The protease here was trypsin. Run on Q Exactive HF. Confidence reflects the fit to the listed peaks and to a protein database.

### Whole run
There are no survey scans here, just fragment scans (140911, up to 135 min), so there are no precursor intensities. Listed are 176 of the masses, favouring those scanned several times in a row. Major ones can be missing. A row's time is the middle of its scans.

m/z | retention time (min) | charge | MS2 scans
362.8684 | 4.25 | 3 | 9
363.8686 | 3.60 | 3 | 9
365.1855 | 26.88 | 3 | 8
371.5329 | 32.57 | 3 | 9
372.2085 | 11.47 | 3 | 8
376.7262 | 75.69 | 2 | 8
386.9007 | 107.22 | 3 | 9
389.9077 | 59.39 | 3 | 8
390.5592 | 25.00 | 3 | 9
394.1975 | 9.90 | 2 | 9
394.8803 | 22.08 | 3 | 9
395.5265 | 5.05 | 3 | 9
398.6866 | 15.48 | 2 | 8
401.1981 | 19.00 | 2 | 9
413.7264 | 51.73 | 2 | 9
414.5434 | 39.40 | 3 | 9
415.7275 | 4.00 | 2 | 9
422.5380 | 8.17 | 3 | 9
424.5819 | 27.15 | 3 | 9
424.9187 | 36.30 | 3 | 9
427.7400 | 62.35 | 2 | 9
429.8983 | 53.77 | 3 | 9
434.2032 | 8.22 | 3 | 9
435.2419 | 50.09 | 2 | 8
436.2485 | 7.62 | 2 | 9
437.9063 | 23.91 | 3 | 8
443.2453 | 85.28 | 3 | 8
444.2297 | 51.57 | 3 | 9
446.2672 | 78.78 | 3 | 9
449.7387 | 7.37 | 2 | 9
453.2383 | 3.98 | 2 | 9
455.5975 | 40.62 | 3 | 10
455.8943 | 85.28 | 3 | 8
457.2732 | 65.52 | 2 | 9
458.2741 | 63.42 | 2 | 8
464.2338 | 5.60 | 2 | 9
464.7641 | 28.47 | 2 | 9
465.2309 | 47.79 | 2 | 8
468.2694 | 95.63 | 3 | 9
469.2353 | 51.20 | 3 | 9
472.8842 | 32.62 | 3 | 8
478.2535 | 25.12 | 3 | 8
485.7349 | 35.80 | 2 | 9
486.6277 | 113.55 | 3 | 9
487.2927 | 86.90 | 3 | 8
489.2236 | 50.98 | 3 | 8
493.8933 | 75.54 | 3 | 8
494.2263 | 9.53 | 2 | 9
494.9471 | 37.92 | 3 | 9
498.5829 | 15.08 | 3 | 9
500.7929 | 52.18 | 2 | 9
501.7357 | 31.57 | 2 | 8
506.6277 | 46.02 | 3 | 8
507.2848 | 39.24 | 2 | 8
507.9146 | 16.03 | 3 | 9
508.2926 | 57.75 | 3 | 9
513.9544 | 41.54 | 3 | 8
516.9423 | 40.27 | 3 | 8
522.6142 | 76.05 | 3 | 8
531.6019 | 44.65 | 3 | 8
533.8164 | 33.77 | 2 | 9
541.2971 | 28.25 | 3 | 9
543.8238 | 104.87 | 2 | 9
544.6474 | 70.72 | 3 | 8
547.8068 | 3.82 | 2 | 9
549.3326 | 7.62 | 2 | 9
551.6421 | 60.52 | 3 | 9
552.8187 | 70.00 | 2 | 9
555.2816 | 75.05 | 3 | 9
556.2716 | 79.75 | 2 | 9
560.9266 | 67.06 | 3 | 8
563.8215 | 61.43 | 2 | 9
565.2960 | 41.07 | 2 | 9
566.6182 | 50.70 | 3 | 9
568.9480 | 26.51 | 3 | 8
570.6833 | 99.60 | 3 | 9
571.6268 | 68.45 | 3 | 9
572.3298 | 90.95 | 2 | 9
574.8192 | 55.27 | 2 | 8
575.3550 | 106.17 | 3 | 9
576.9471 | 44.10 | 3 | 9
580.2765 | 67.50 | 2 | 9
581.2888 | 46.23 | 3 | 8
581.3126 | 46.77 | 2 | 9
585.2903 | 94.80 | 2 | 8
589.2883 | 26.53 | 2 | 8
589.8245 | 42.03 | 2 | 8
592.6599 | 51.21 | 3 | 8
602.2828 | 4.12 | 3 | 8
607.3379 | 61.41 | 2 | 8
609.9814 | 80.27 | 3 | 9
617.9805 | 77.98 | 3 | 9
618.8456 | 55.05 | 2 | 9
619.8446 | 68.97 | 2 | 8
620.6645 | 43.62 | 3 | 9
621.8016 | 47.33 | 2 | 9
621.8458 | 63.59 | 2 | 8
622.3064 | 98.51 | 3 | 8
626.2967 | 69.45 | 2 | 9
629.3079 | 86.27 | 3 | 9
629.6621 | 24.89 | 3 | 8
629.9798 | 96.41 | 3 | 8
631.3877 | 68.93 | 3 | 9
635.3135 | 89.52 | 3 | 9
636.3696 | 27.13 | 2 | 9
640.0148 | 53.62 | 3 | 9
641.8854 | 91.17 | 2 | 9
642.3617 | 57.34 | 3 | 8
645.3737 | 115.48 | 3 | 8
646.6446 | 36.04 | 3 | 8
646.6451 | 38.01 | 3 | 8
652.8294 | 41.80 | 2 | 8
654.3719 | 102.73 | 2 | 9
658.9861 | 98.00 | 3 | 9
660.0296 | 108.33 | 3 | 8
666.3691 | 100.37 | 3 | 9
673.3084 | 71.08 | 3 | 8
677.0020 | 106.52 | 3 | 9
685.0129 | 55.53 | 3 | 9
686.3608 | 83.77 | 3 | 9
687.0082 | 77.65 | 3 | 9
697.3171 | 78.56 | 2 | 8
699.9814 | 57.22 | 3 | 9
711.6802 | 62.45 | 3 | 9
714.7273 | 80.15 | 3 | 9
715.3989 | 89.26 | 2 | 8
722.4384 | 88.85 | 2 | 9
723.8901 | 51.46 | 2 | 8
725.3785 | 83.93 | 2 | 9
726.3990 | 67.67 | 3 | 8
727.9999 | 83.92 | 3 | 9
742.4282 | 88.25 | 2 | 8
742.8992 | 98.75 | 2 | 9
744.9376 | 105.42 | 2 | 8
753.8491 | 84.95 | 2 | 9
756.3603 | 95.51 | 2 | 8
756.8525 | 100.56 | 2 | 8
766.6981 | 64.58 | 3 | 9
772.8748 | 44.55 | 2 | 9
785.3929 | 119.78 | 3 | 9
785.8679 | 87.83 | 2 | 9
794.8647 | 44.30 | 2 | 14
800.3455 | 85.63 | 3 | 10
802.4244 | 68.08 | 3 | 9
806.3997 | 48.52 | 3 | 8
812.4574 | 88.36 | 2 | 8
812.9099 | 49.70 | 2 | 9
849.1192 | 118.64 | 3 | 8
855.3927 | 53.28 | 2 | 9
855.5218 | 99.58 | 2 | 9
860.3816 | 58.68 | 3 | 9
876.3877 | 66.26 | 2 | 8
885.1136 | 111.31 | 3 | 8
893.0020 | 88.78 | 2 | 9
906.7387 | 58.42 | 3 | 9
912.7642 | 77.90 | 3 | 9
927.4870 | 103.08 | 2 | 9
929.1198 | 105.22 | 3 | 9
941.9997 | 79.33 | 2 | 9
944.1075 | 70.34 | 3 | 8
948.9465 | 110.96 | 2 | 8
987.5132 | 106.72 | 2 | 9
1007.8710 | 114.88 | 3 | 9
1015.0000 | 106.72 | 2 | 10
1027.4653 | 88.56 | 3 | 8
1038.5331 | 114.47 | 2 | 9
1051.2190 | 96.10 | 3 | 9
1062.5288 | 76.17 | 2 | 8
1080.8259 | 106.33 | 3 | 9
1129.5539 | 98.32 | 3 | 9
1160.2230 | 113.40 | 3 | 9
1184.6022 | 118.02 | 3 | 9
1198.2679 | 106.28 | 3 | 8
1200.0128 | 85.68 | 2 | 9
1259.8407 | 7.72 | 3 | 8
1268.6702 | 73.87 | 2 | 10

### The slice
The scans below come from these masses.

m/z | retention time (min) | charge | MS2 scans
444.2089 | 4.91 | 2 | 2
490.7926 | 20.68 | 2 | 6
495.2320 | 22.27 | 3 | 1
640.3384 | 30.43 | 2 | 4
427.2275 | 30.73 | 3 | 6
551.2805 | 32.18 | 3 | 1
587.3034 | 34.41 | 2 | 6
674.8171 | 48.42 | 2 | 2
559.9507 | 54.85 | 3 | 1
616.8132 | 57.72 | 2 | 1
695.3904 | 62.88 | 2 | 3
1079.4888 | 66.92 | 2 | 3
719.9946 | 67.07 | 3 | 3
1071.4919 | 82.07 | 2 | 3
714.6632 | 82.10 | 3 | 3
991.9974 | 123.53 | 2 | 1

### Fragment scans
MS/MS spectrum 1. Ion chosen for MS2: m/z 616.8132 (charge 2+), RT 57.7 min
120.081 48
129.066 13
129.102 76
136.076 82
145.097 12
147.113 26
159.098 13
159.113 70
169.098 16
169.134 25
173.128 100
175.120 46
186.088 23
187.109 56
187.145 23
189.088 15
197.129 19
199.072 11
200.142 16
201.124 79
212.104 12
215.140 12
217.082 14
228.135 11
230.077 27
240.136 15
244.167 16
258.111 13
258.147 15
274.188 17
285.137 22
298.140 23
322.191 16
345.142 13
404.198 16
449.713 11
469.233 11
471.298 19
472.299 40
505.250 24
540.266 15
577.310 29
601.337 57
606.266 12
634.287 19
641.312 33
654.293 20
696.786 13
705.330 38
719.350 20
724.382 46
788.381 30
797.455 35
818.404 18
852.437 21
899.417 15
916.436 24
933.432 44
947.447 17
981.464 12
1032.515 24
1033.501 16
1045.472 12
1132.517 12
Peptide matches:
  SLVD[+14.0157]VAETC[+57.0215]PK (0.65)
  SLVDVAE[+14.0157]TC[+57.0215]PK (0.05)
  something else (0.30)
The doubt is over which residue is modified.
Identified fragments for the first candidate: 147.113 y1, 244.167 y2, 404.198 y3, 505.250 y4, 634.287 y5, 705.330 y6, 933.432 y8, 1032.515 y9, 201.124 b2, 129.102 y1-H2O, 173.128 a2

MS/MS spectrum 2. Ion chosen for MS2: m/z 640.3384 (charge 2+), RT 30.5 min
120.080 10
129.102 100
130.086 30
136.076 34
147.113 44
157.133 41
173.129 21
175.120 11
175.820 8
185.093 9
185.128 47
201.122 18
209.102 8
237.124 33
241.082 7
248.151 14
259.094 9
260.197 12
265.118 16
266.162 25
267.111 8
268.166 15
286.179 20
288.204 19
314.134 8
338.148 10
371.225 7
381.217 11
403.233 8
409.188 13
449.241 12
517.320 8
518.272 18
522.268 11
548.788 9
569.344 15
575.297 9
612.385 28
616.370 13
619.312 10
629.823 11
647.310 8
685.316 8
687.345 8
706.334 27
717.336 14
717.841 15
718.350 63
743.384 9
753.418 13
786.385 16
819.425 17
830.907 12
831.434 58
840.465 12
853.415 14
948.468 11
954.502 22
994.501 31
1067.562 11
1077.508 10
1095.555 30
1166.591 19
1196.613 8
Peptide matches:
  IATYIAEHAYK (0.99)
Identified fragments: 147.113 y1, 381.217 y3, 518.272 y4, 647.310 y5, 718.350 y6, 831.434 y7, 994.501 y8, 1095.555 y9, 1166.591 y10, 185.128 b2, 286.179 b3, 449.241 b4, 129.102 y1-H2O, 130.086 y1-NH3, 268.166 b3-H2O, 157.133 a2, 209.102 HA internal, 237.124 TY-CO internal, 265.118 TY internal, 267.111 EH internal, 338.148 AEH internal, 136.076 immonium Y

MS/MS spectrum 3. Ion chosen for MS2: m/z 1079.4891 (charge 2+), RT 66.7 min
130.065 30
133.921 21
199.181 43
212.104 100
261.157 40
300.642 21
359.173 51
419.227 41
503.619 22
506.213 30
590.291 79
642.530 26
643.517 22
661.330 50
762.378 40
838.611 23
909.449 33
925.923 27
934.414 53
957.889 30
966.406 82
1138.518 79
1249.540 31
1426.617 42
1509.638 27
Peptide matches:
  IIPNFM[+15.9949]C[+57.0215]QGGDFTAGNGTGGK (0.90)
Identified fragments: 261.157 y3, 419.227 y5, 590.291 y7, 661.330 y8, 762.378 y9, 909.449 y10, 1138.518 y13, 1426.617 y15, 966.406 y19^2, 1249.540 b11, 1509.638 y16-CH4SO, 934.414 y19-CH4SO^2, 957.889 y19-NH3^2, 199.181 a2, 212.104 PN internal, 359.173 PNF internal, 506.213 PNFM[+15.9949] internal

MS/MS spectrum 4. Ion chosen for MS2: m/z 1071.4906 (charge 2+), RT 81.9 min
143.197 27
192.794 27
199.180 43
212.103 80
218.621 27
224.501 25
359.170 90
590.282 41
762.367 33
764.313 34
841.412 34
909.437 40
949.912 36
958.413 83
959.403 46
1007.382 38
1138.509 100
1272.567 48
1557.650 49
Against scan 3, the neutral mass is about 16.00 Da lighter. The peaks in common include scan 3's y7, y9, y10 and y13. Shifted by that mass, divided by the ion's charge: scan 3's y19^2 to 958.413.
Peptide matches:
  IIPNFMC[+57.0215]QGGDFTAGNGTGGK (0.90)
Identified fragments: 590.282 y7, 762.367 y9, 909.437 y10, 1138.509 y13, 1557.650 y16, 958.413 y19^2, 949.912 y19-NH3^2, 199.180 a2, 212.103 PN internal, 359.170 PNF internal

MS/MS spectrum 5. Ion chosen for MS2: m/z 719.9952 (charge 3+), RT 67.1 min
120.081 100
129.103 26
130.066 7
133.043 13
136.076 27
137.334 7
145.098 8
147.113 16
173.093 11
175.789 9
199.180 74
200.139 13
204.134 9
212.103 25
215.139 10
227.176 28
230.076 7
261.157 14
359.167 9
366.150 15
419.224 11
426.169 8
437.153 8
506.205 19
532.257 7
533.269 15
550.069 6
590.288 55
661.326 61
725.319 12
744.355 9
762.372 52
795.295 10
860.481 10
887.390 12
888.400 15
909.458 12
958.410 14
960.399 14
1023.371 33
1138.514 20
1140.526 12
The same neutral mass as scan 3, at another charge and at about the same time. Recurring here: that scan's y3, y5, y7, y8, y9 and y13.
Peptide matches:
  IIPNFM[+15.9949]C[+57.0215]QGGDFTAGNGTGGK (0.99)
Identified fragments: 147.113 y1, 204.134 y2, 261.157 y3, 419.224 y5, 533.269 y6, 590.288 y7, 661.326 y8, 762.372 y9, 1138.514 y13, 227.176 b2, 129.103 y1-H2O, 173.093 y4-NH3^2, 744.355 y9-H2O, 199.180 a2, 212.103 PN internal, 230.076 GGD internal, 506.205 PNFM[+15.9949] internal, 120.081 immonium F, 133.043 immonium C(cam)

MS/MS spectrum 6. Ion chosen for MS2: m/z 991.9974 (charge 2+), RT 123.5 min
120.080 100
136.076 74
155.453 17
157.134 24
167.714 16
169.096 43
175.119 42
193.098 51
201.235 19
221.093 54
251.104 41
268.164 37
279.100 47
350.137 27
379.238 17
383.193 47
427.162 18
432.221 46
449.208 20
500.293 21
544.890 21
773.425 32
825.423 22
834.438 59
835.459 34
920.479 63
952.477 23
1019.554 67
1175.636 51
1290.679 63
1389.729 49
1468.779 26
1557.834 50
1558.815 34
Peptide matches:
  DYFPAVDGVVFLIDAADR (0.99)
Identified fragments: 175.119 y1, 432.221 y4, 773.425 y7, 920.479 y8, 1019.554 y9, 1175.636 y11, 1290.679 y12, 1389.729 y13, 1557.834 y15, 279.100 b2, 251.104 a2, 169.096 PA internal, 268.164 PAV internal, 383.193 PAVD internal, 120.080 immonium F, 136.076 immonium Y

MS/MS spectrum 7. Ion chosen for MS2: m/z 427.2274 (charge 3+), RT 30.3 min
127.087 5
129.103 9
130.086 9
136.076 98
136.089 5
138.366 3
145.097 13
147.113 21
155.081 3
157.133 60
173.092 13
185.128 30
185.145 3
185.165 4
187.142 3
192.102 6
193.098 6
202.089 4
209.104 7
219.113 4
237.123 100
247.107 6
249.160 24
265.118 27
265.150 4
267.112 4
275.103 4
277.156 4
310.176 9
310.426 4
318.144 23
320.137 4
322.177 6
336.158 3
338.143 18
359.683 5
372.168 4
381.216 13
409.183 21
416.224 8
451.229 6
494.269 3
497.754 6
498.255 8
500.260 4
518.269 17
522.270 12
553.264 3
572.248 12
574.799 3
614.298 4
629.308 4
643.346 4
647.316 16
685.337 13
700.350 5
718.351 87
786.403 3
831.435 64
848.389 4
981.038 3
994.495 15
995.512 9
Same neutral mass as scan 2, in a different charge state and at about the same time. Shared peaks include that scan's b2, y1, y3, y4, y5, y6, y7 and y8.
Peptide matches:
  IATYIAEHAYK (0.99)
Identified fragments: 147.113 y1, 310.176 y2, 381.216 y3, 518.269 y4, 647.316 y5, 718.351 y6, 359.683 y6^2, 831.435 y7, 416.224 y7^2, 994.495 y8, 497.754 y8^2, 185.128 b2, 129.103 y1-H2O, 130.086 y1-NH3, 500.260 y4-H2O, 629.308 y5-H2O, 157.133 a2, 145.097 AT-CO internal, 155.081 AT-H2O internal, 173.092 AT internal, 209.104 HA internal, 237.123 TY-CO internal, 247.107 TY-H2O internal, 249.160 YI-CO internal, 265.118 TY internal, 277.156 YI internal, 318.144 ATY-H2O internal, 320.137 AEH-H2O internal, 336.158 ATY internal, 338.143 AEH internal, 372.168 HAY internal, 409.183 AEHA internal, 451.229 IAEH internal, 136.076 immonium Y

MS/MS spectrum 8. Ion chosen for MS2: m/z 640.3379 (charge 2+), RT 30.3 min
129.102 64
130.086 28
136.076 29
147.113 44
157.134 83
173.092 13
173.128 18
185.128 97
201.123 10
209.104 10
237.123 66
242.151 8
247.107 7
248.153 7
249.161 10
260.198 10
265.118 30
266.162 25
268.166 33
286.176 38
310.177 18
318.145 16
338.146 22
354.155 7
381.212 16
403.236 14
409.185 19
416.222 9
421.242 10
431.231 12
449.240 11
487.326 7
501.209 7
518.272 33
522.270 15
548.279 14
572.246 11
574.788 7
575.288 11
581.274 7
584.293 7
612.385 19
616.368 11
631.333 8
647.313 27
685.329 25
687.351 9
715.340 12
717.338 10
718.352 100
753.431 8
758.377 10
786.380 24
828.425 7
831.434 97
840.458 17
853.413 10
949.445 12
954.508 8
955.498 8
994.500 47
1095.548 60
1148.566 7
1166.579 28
The same neutral mass as scan 7, in a different charge state and at about the same time. Shared peaks include that scan's y2, y3, y4, y5, y6, y7, y7^2 and y8.
Peptide matches:
  IATYIAEHAYK (0.99)
Identified fragments: 147.113 y1, 310.177 y2, 381.212 y3, 518.272 y4, 647.313 y5, 718.352 y6, 831.434 y7, 416.222 y7^2, 994.500 y8, 1095.548 y9, 548.279 y9^2, 1166.579 y10, 185.128 b2, 286.176 b3, 449.240 b4, 129.102 y1-H2O, 130.086 y1-NH3, 1148.566 y10-H2O, 574.788 y10-H2O^2, 575.288 y10-NH3^2, 268.166 b3-H2O, 431.231 b4-H2O, 157.134 a2, 421.242 a4, 631.333 precursor-H2O^2, 173.092 AT internal, 209.104 HA internal, 237.123 TY-CO internal, 247.107 TY-H2O internal, 265.118 TY internal, 338.146 AEH internal, 409.185 AEHA internal, 501.209 EHAY internal, 136.076 immonium Y

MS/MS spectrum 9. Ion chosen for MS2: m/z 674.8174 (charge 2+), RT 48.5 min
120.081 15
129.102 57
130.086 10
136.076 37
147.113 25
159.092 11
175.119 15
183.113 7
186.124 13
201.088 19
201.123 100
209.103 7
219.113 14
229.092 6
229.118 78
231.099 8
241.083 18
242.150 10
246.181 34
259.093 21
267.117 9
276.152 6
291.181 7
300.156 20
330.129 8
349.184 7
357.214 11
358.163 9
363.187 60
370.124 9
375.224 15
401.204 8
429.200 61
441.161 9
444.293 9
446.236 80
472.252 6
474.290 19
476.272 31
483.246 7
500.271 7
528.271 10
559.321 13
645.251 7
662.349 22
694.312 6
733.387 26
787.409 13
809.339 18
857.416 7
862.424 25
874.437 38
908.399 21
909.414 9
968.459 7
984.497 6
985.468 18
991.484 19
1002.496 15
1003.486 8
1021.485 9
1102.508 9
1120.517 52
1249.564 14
Peptide matches: no reliable match

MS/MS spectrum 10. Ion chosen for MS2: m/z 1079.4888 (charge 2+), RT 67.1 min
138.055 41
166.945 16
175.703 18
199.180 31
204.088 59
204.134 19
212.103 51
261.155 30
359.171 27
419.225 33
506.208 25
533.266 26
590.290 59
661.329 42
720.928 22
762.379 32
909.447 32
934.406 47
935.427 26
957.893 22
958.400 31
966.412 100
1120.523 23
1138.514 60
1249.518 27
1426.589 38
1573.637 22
Same precursor as scan 3 and at about the same time. Shared peaks include scan 3's y5, y7, y8, y9, y10, y13, y15 and y19^2.
Peptide matches:
  IIPNFM[+15.9949]C[+57.0215]QGGDFTAGNGTGGK (0.99)
Identified fragments: 204.134 y2, 261.155 y3, 419.225 y5, 533.266 y6, 590.290 y7, 661.329 y8, 762.379 y9, 909.447 y10, 1138.514 y13, 1426.589 y15, 1573.637 y16, 966.412 y19^2, 1249.518 b11, 1120.523 y13-H2O, 934.406 y19-CH4SO^2, 957.893 y19-NH3^2, 199.180 a2, 212.103 PN internal, 359.171 PNF internal, 506.208 PNFM[+15.9949] internal, 958.400 y19-NH3^2 M+1

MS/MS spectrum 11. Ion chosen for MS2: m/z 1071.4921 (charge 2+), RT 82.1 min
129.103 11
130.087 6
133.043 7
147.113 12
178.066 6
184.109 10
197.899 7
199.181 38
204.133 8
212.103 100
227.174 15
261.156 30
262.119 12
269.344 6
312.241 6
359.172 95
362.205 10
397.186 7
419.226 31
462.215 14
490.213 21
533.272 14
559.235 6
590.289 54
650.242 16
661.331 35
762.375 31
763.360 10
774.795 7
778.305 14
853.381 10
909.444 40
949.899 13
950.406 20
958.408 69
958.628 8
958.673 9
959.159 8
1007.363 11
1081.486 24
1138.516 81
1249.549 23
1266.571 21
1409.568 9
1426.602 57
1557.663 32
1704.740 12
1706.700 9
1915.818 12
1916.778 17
The same precursor as scan 4 and at about the same time. The peaks in common include that scan's y7, y9, y10, y13 and y19^2.
Peptide matches:
  IIPNFMC[+57.0215]QGGDFTAGNGTGGK (0.99)
Identified fragments: 147.113 y1, 204.133 y2, 261.156 y3, 362.205 y4, 419.226 y5, 533.272 y6, 590.289 y7, 661.331 y8, 762.375 y9, 909.444 y10, 1081.486 y12, 1138.516 y13, 1266.571 y14, 1426.602 y15, 1915.818 y19, 958.408 y19^2, 227.174 b2, 129.103 y1-H2O, 130.087 y1-NH3, 1249.549 y14-NH3, 1409.568 y15-NH3, 949.899 y19-NH3^2, 199.181 a2, 184.109 PN-CO internal, 212.103 PN internal, 262.119 NF internal, 359.172 PNF internal, 490.213 PNFM internal, 650.242 PNFMC[+57.0215] internal, 778.305 PNFMC[+57.0215]Q internal, 133.043 immonium C(cam), 950.406 y19-NH3^2 M+1

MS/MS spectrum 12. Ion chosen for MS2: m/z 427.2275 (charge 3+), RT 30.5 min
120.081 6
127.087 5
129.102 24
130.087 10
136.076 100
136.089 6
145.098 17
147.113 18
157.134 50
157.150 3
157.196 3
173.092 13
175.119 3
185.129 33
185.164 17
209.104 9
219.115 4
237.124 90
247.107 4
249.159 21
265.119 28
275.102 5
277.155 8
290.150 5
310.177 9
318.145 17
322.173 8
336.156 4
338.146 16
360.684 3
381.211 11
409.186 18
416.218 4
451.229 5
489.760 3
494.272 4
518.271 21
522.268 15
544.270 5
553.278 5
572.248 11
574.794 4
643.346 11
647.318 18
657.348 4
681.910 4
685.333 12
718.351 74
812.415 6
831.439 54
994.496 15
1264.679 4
The same precursor as scan 7 and at about the same time. Shared peaks include that scan's y2, y3, y4, y5, y6, y7, y7^2 and y8.
Peptide matches:
  IATYIAEHAYK (0.99)
Identified fragments: 147.113 y1, 310.177 y2, 381.211 y3, 518.271 y4, 647.318 y5, 718.351 y6, 831.439 y7, 416.218 y7^2, 994.496 y8, 185.129 b2, 129.102 y1-H2O, 130.087 y1-NH3, 574.794 y10-H2O^2, 157.134 a2, 145.098 AT-CO internal, 173.092 AT internal, 209.104 HA internal, 237.124 TY-CO internal, 247.107 TY-H2O internal, 249.159 YI-CO internal, 265.119 TY internal, 277.155 YI internal, 318.145 ATY-H2O internal, 336.156 ATY internal, 338.146 AEH internal, 451.229 IAEH internal, 136.076 immonium Y

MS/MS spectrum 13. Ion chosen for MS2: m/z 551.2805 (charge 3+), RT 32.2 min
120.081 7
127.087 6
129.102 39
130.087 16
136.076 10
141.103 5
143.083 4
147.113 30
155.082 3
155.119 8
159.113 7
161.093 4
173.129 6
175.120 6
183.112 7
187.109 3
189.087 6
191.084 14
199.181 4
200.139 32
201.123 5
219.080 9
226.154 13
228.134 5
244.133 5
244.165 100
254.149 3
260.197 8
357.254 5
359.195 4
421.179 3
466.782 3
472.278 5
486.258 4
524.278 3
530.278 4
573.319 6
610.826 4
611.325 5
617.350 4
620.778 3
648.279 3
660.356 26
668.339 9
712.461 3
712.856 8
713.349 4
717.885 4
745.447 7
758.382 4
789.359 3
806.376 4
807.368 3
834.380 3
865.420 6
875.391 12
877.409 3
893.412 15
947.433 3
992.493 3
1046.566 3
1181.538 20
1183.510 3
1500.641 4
Peptide matches:
  NLYRDGSSVSTIDPK (0.99)
Identified fragments: 147.113 y1, 244.165 y2, 359.195 y3, 472.278 y4, 573.319 y5, 660.356 y6, 712.856 y13^2, 228.134 b2, 806.376 b7, 893.412 b8, 992.493 b9, 129.102 y1-H2O, 130.087 y1-NH3, 226.154 y2-H2O, 530.278 b4-NH3, 789.359 b7-NH3, 875.391 b8-H2O, 200.139 a2, 865.420 a8, 159.113 SV-CO internal, 161.093 ST-CO internal, 187.109 SV internal, 189.087 ST internal, 136.076 immonium Y

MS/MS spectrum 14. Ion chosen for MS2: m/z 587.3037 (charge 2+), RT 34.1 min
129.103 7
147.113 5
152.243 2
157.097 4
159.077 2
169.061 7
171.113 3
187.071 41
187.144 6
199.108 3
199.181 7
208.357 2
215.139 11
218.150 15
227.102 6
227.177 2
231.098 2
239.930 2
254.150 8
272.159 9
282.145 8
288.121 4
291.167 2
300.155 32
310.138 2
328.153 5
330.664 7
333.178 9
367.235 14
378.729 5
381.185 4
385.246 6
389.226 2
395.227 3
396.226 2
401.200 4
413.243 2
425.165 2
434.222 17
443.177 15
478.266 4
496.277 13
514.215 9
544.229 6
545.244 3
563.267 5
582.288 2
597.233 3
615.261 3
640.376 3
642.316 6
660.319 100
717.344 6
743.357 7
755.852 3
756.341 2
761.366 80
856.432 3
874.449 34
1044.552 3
Peptide matches:
  EGLITPETDAK (0.99)
Identified fragments: 147.113 y1, 218.150 y2, 333.178 y3, 434.222 y4, 563.267 y5, 660.319 y6, 330.664 y6^2, 761.366 y7, 381.185 y7^2, 874.449 y8, 1044.552 y10, 187.071 b2, 300.155 b3, 413.243 b4, 129.103 y1-H2O, 642.316 y6-H2O, 743.357 y7-H2O, 856.432 y8-H2O, 169.061 b2-H2O, 282.145 b3-H2O, 395.227 b4-H2O, 496.277 b5-H2O, 159.077 a2, 272.159 a3, 385.246 a4, 171.113 GL internal, 187.144 IT-CO internal, 199.108 TP internal, 199.181 LI-CO internal, 215.139 IT internal, 227.102 PE internal, 227.177 LI internal, 231.098 ET internal, 288.121 TDA internal, 310.138 TPE-H2O internal, 328.153 TPE internal, 443.177 PETD internal, 514.215 PETDA internal

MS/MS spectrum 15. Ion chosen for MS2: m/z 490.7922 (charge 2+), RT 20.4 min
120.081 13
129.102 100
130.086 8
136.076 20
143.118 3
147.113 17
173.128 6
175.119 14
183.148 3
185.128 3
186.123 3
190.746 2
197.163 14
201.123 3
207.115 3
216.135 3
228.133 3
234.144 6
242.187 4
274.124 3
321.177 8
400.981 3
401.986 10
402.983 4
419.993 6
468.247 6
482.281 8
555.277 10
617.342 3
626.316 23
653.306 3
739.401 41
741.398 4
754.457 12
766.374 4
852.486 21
Peptide matches:
  KLASIFSSK (0.95)
Identified fragments: 147.113 y1, 234.144 y2, 321.177 y3, 468.247 y4, 739.401 y7, 852.486 y8, 242.187 b2, 129.102 y1-H2O, 130.086 y1-NH3, 216.135 y2-H2O, 482.281 precursor-NH3^2, 120.081 immonium F

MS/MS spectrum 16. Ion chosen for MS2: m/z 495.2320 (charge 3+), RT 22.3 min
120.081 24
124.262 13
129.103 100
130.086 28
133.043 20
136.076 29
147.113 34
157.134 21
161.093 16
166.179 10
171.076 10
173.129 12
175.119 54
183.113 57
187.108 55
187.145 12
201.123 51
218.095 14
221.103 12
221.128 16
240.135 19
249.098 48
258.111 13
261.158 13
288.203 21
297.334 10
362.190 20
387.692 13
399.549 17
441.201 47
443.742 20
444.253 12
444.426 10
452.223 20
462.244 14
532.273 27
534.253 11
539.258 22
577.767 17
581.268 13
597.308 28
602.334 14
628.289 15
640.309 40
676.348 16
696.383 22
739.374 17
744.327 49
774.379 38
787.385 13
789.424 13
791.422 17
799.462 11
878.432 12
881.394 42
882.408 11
Peptide matches:
  EVTSSVHYENYR (0.99)
Identified fragments: 175.119 y1, 452.223 y3, 581.268 y4, 744.327 y5, 881.394 y6, 441.201 y6^2, 534.253 y8^2, 577.767 y9^2, 628.289 y10^2, 201.123 a2, 136.076 immonium Y

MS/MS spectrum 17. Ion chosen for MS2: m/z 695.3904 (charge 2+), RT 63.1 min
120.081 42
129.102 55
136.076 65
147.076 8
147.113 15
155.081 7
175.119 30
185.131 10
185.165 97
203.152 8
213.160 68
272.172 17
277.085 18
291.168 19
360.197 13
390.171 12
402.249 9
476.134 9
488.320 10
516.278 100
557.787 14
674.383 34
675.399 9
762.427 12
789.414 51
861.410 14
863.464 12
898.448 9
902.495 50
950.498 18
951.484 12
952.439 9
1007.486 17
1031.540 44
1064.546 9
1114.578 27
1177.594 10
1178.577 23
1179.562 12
Peptide matches:
  LVLNSTFVPQSGK (0.99)
Identified fragments: 147.113 y1, 291.168 y3, 516.278 y5, 863.464 y8, 950.498 y9, 1064.546 y10, 213.160 b2, 129.102 y1-H2O, 185.165 a2, 120.081 immonium F

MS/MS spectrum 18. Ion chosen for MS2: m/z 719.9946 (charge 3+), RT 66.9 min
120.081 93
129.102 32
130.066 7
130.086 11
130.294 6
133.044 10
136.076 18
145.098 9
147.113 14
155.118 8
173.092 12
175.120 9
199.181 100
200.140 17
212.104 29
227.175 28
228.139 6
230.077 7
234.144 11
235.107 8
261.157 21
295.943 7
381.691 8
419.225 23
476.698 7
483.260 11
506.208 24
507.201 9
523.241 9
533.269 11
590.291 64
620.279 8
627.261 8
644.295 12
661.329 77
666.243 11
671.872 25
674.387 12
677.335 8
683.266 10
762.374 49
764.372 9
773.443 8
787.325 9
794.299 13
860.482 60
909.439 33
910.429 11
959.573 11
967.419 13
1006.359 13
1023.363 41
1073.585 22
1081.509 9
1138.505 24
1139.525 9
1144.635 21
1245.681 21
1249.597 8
Same neutral mass as scan 10, in a different charge state and at about the same time. The peaks in common include that scan's y3, y5, y6, y7, y8, y9, y10 and y13.
Peptide matches:
  IIPNFM[+15.9949]C[+57.0215]QGGDFTAGNGTGGK (0.99)
Identified fragments: 147.113 y1, 261.157 y3, 419.225 y5, 533.269 y6, 590.291 y7, 661.329 y8, 762.374 y9, 381.691 y9^2, 909.439 y10, 1138.505 y13, 787.325 y16^2, 227.175 b2, 129.102 y1-H2O, 130.086 y1-NH3, 173.092 y4-NH3^2, 644.295 y8-NH3, 199.181 a2, 212.104 PN internal, 230.077 GGD internal, 506.208 PNFM[+15.9949] internal, 666.243 PNFM[+15.9949]C[+57.0215] internal, 794.299 PNFM[+15.9949]C[+57.0215]Q internal, 120.081 immonium F, 133.044 immonium C(cam)

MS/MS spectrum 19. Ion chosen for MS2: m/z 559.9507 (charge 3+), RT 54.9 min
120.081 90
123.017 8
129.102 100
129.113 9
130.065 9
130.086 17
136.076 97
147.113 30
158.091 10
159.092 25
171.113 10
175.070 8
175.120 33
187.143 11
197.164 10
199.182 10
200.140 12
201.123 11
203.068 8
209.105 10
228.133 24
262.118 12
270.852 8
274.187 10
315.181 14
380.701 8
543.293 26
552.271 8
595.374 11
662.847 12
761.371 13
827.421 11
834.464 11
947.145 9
Peptide matches: no peptide assigned

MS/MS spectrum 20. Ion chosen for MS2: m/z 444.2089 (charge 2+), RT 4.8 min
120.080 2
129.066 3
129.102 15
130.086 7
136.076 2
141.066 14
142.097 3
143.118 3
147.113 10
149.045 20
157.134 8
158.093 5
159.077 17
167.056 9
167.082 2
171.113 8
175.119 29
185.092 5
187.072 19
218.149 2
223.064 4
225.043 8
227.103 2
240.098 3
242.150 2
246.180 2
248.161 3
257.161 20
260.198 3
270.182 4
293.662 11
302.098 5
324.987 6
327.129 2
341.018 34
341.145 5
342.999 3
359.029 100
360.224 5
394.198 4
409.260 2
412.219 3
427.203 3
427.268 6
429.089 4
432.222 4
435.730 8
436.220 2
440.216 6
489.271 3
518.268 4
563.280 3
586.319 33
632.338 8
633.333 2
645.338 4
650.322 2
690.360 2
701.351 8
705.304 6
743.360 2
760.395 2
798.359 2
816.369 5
Peptide matches:
  ADDPENVK (0.99)
Identified fragments: 147.113 y1, 246.180 y2, 360.224 y3, 489.271 y4, 586.319 y5, 293.662 y5^2, 701.351 y6, 816.369 y7, 187.072 b2, 302.098 b3, 129.102 y1-H2O, 130.086 y1-NH3, 798.359 y7-H2O, 159.077 a2, 341.145 PEN internal, 440.216 PENV internal

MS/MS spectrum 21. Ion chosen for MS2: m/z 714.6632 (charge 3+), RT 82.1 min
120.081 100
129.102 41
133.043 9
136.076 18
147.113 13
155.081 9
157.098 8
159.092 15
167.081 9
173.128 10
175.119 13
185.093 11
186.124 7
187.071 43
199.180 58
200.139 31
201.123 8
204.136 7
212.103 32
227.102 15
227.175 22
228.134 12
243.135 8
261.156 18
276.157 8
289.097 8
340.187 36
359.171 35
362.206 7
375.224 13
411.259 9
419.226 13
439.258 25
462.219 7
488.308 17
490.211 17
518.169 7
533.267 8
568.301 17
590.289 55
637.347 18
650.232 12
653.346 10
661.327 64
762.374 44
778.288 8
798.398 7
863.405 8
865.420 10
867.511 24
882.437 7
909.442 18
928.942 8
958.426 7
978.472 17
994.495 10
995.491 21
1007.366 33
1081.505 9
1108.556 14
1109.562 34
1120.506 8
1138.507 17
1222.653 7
The same neutral mass as scan 4, at another charge and at about the same time. The peaks in common include scan 4's y7, y9, y10 and y13.
Peptide matches:
  IIPNFMC[+57.0215]QGGDFTAGNGTGGK (0.99)
Identified fragments: 147.113 y1, 204.136 y2, 261.156 y3, 362.206 y4, 419.226 y5, 533.267 y6, 590.289 y7, 661.327 y8, 762.374 y9, 909.442 y10, 1138.507 y13, 227.175 b2, 129.102 y1-H2O, 186.124 y2-H2O, 1120.506 y13-H2O, 199.180 a2, 359.171 PNF internal, 490.211 PNFM internal, 120.081 immonium F, 133.043 immonium C(cam)

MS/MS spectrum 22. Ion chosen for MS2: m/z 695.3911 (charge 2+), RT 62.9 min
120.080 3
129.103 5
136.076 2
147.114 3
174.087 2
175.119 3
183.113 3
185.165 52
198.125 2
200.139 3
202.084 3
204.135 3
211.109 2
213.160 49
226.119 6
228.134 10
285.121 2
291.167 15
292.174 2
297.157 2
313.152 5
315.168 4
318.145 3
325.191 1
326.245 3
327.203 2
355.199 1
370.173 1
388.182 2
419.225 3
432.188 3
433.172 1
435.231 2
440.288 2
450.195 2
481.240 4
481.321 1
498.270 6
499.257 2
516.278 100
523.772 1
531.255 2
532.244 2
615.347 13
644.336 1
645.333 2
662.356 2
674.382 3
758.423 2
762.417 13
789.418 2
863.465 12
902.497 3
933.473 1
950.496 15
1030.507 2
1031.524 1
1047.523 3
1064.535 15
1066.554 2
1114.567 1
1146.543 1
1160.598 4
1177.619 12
The same precursor as scan 17 and at about the same time. The peaks in common include scan 17's b2, y1, y3, y5, y8, y9 and y10.
Peptide matches:
  LVLNSTFVPQSGK (0.99)
Identified fragments: 147.114 y1, 204.135 y2, 291.167 y3, 419.225 y4, 516.278 y5, 615.347 y6, 762.417 y7, 863.465 y8, 950.496 y9, 1064.535 y10, 1177.619 y11, 213.160 b2, 326.245 b3, 440.288 b4, 129.103 y1-H2O, 498.270 y5-H2O, 499.257 y5-NH3, 933.473 y9-NH3, 1047.523 y10-NH3, 523.772 y10-H2O^2, 1160.598 y11-NH3, 185.165 a2, 174.087 NS-CO internal, 198.125 PQ-CO internal, 200.139 LN-CO internal, 202.084 NS internal, 226.119 PQ internal, 228.134 LN internal, 297.157 LNS-H2O internal, 313.152 PQS internal, 315.168 LNS internal, 325.191 VPQ internal, 327.203 VLN internal, 370.173 PQSG internal, 120.080 immonium F

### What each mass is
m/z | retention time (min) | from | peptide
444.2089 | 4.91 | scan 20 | ADDPENVK
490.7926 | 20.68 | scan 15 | KLASIFSSK
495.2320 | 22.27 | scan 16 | EVTSSVHYENYR
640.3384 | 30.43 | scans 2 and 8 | IATYIAEHAYK
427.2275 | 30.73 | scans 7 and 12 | IATYIAEHAYK
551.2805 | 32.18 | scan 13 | NLYRDGSSVSTIDPK
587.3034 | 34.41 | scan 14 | EGLITPETDAK
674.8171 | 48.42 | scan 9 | unlabelled
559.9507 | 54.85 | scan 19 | unlabelled
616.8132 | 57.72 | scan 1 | SLVD[+14.0157]VAETC[+57.0215]PK (uncertain)
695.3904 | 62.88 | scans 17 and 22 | LVLNSTFVPQSGK
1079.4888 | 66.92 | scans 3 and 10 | IIPNFM[+15.9949]C[+57.0215]QGGDFTAGNGTGGK
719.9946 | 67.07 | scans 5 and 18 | IIPNFM[+15.9949]C[+57.0215]QGGDFTAGNGTGGK
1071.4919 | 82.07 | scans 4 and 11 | IIPNFMC[+57.0215]QGGDFTAGNGTGGK
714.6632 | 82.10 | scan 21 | IIPNFMC[+57.0215]QGGDFTAGNGTGGK
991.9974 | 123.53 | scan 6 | DYFPAVDGVVFLIDAADR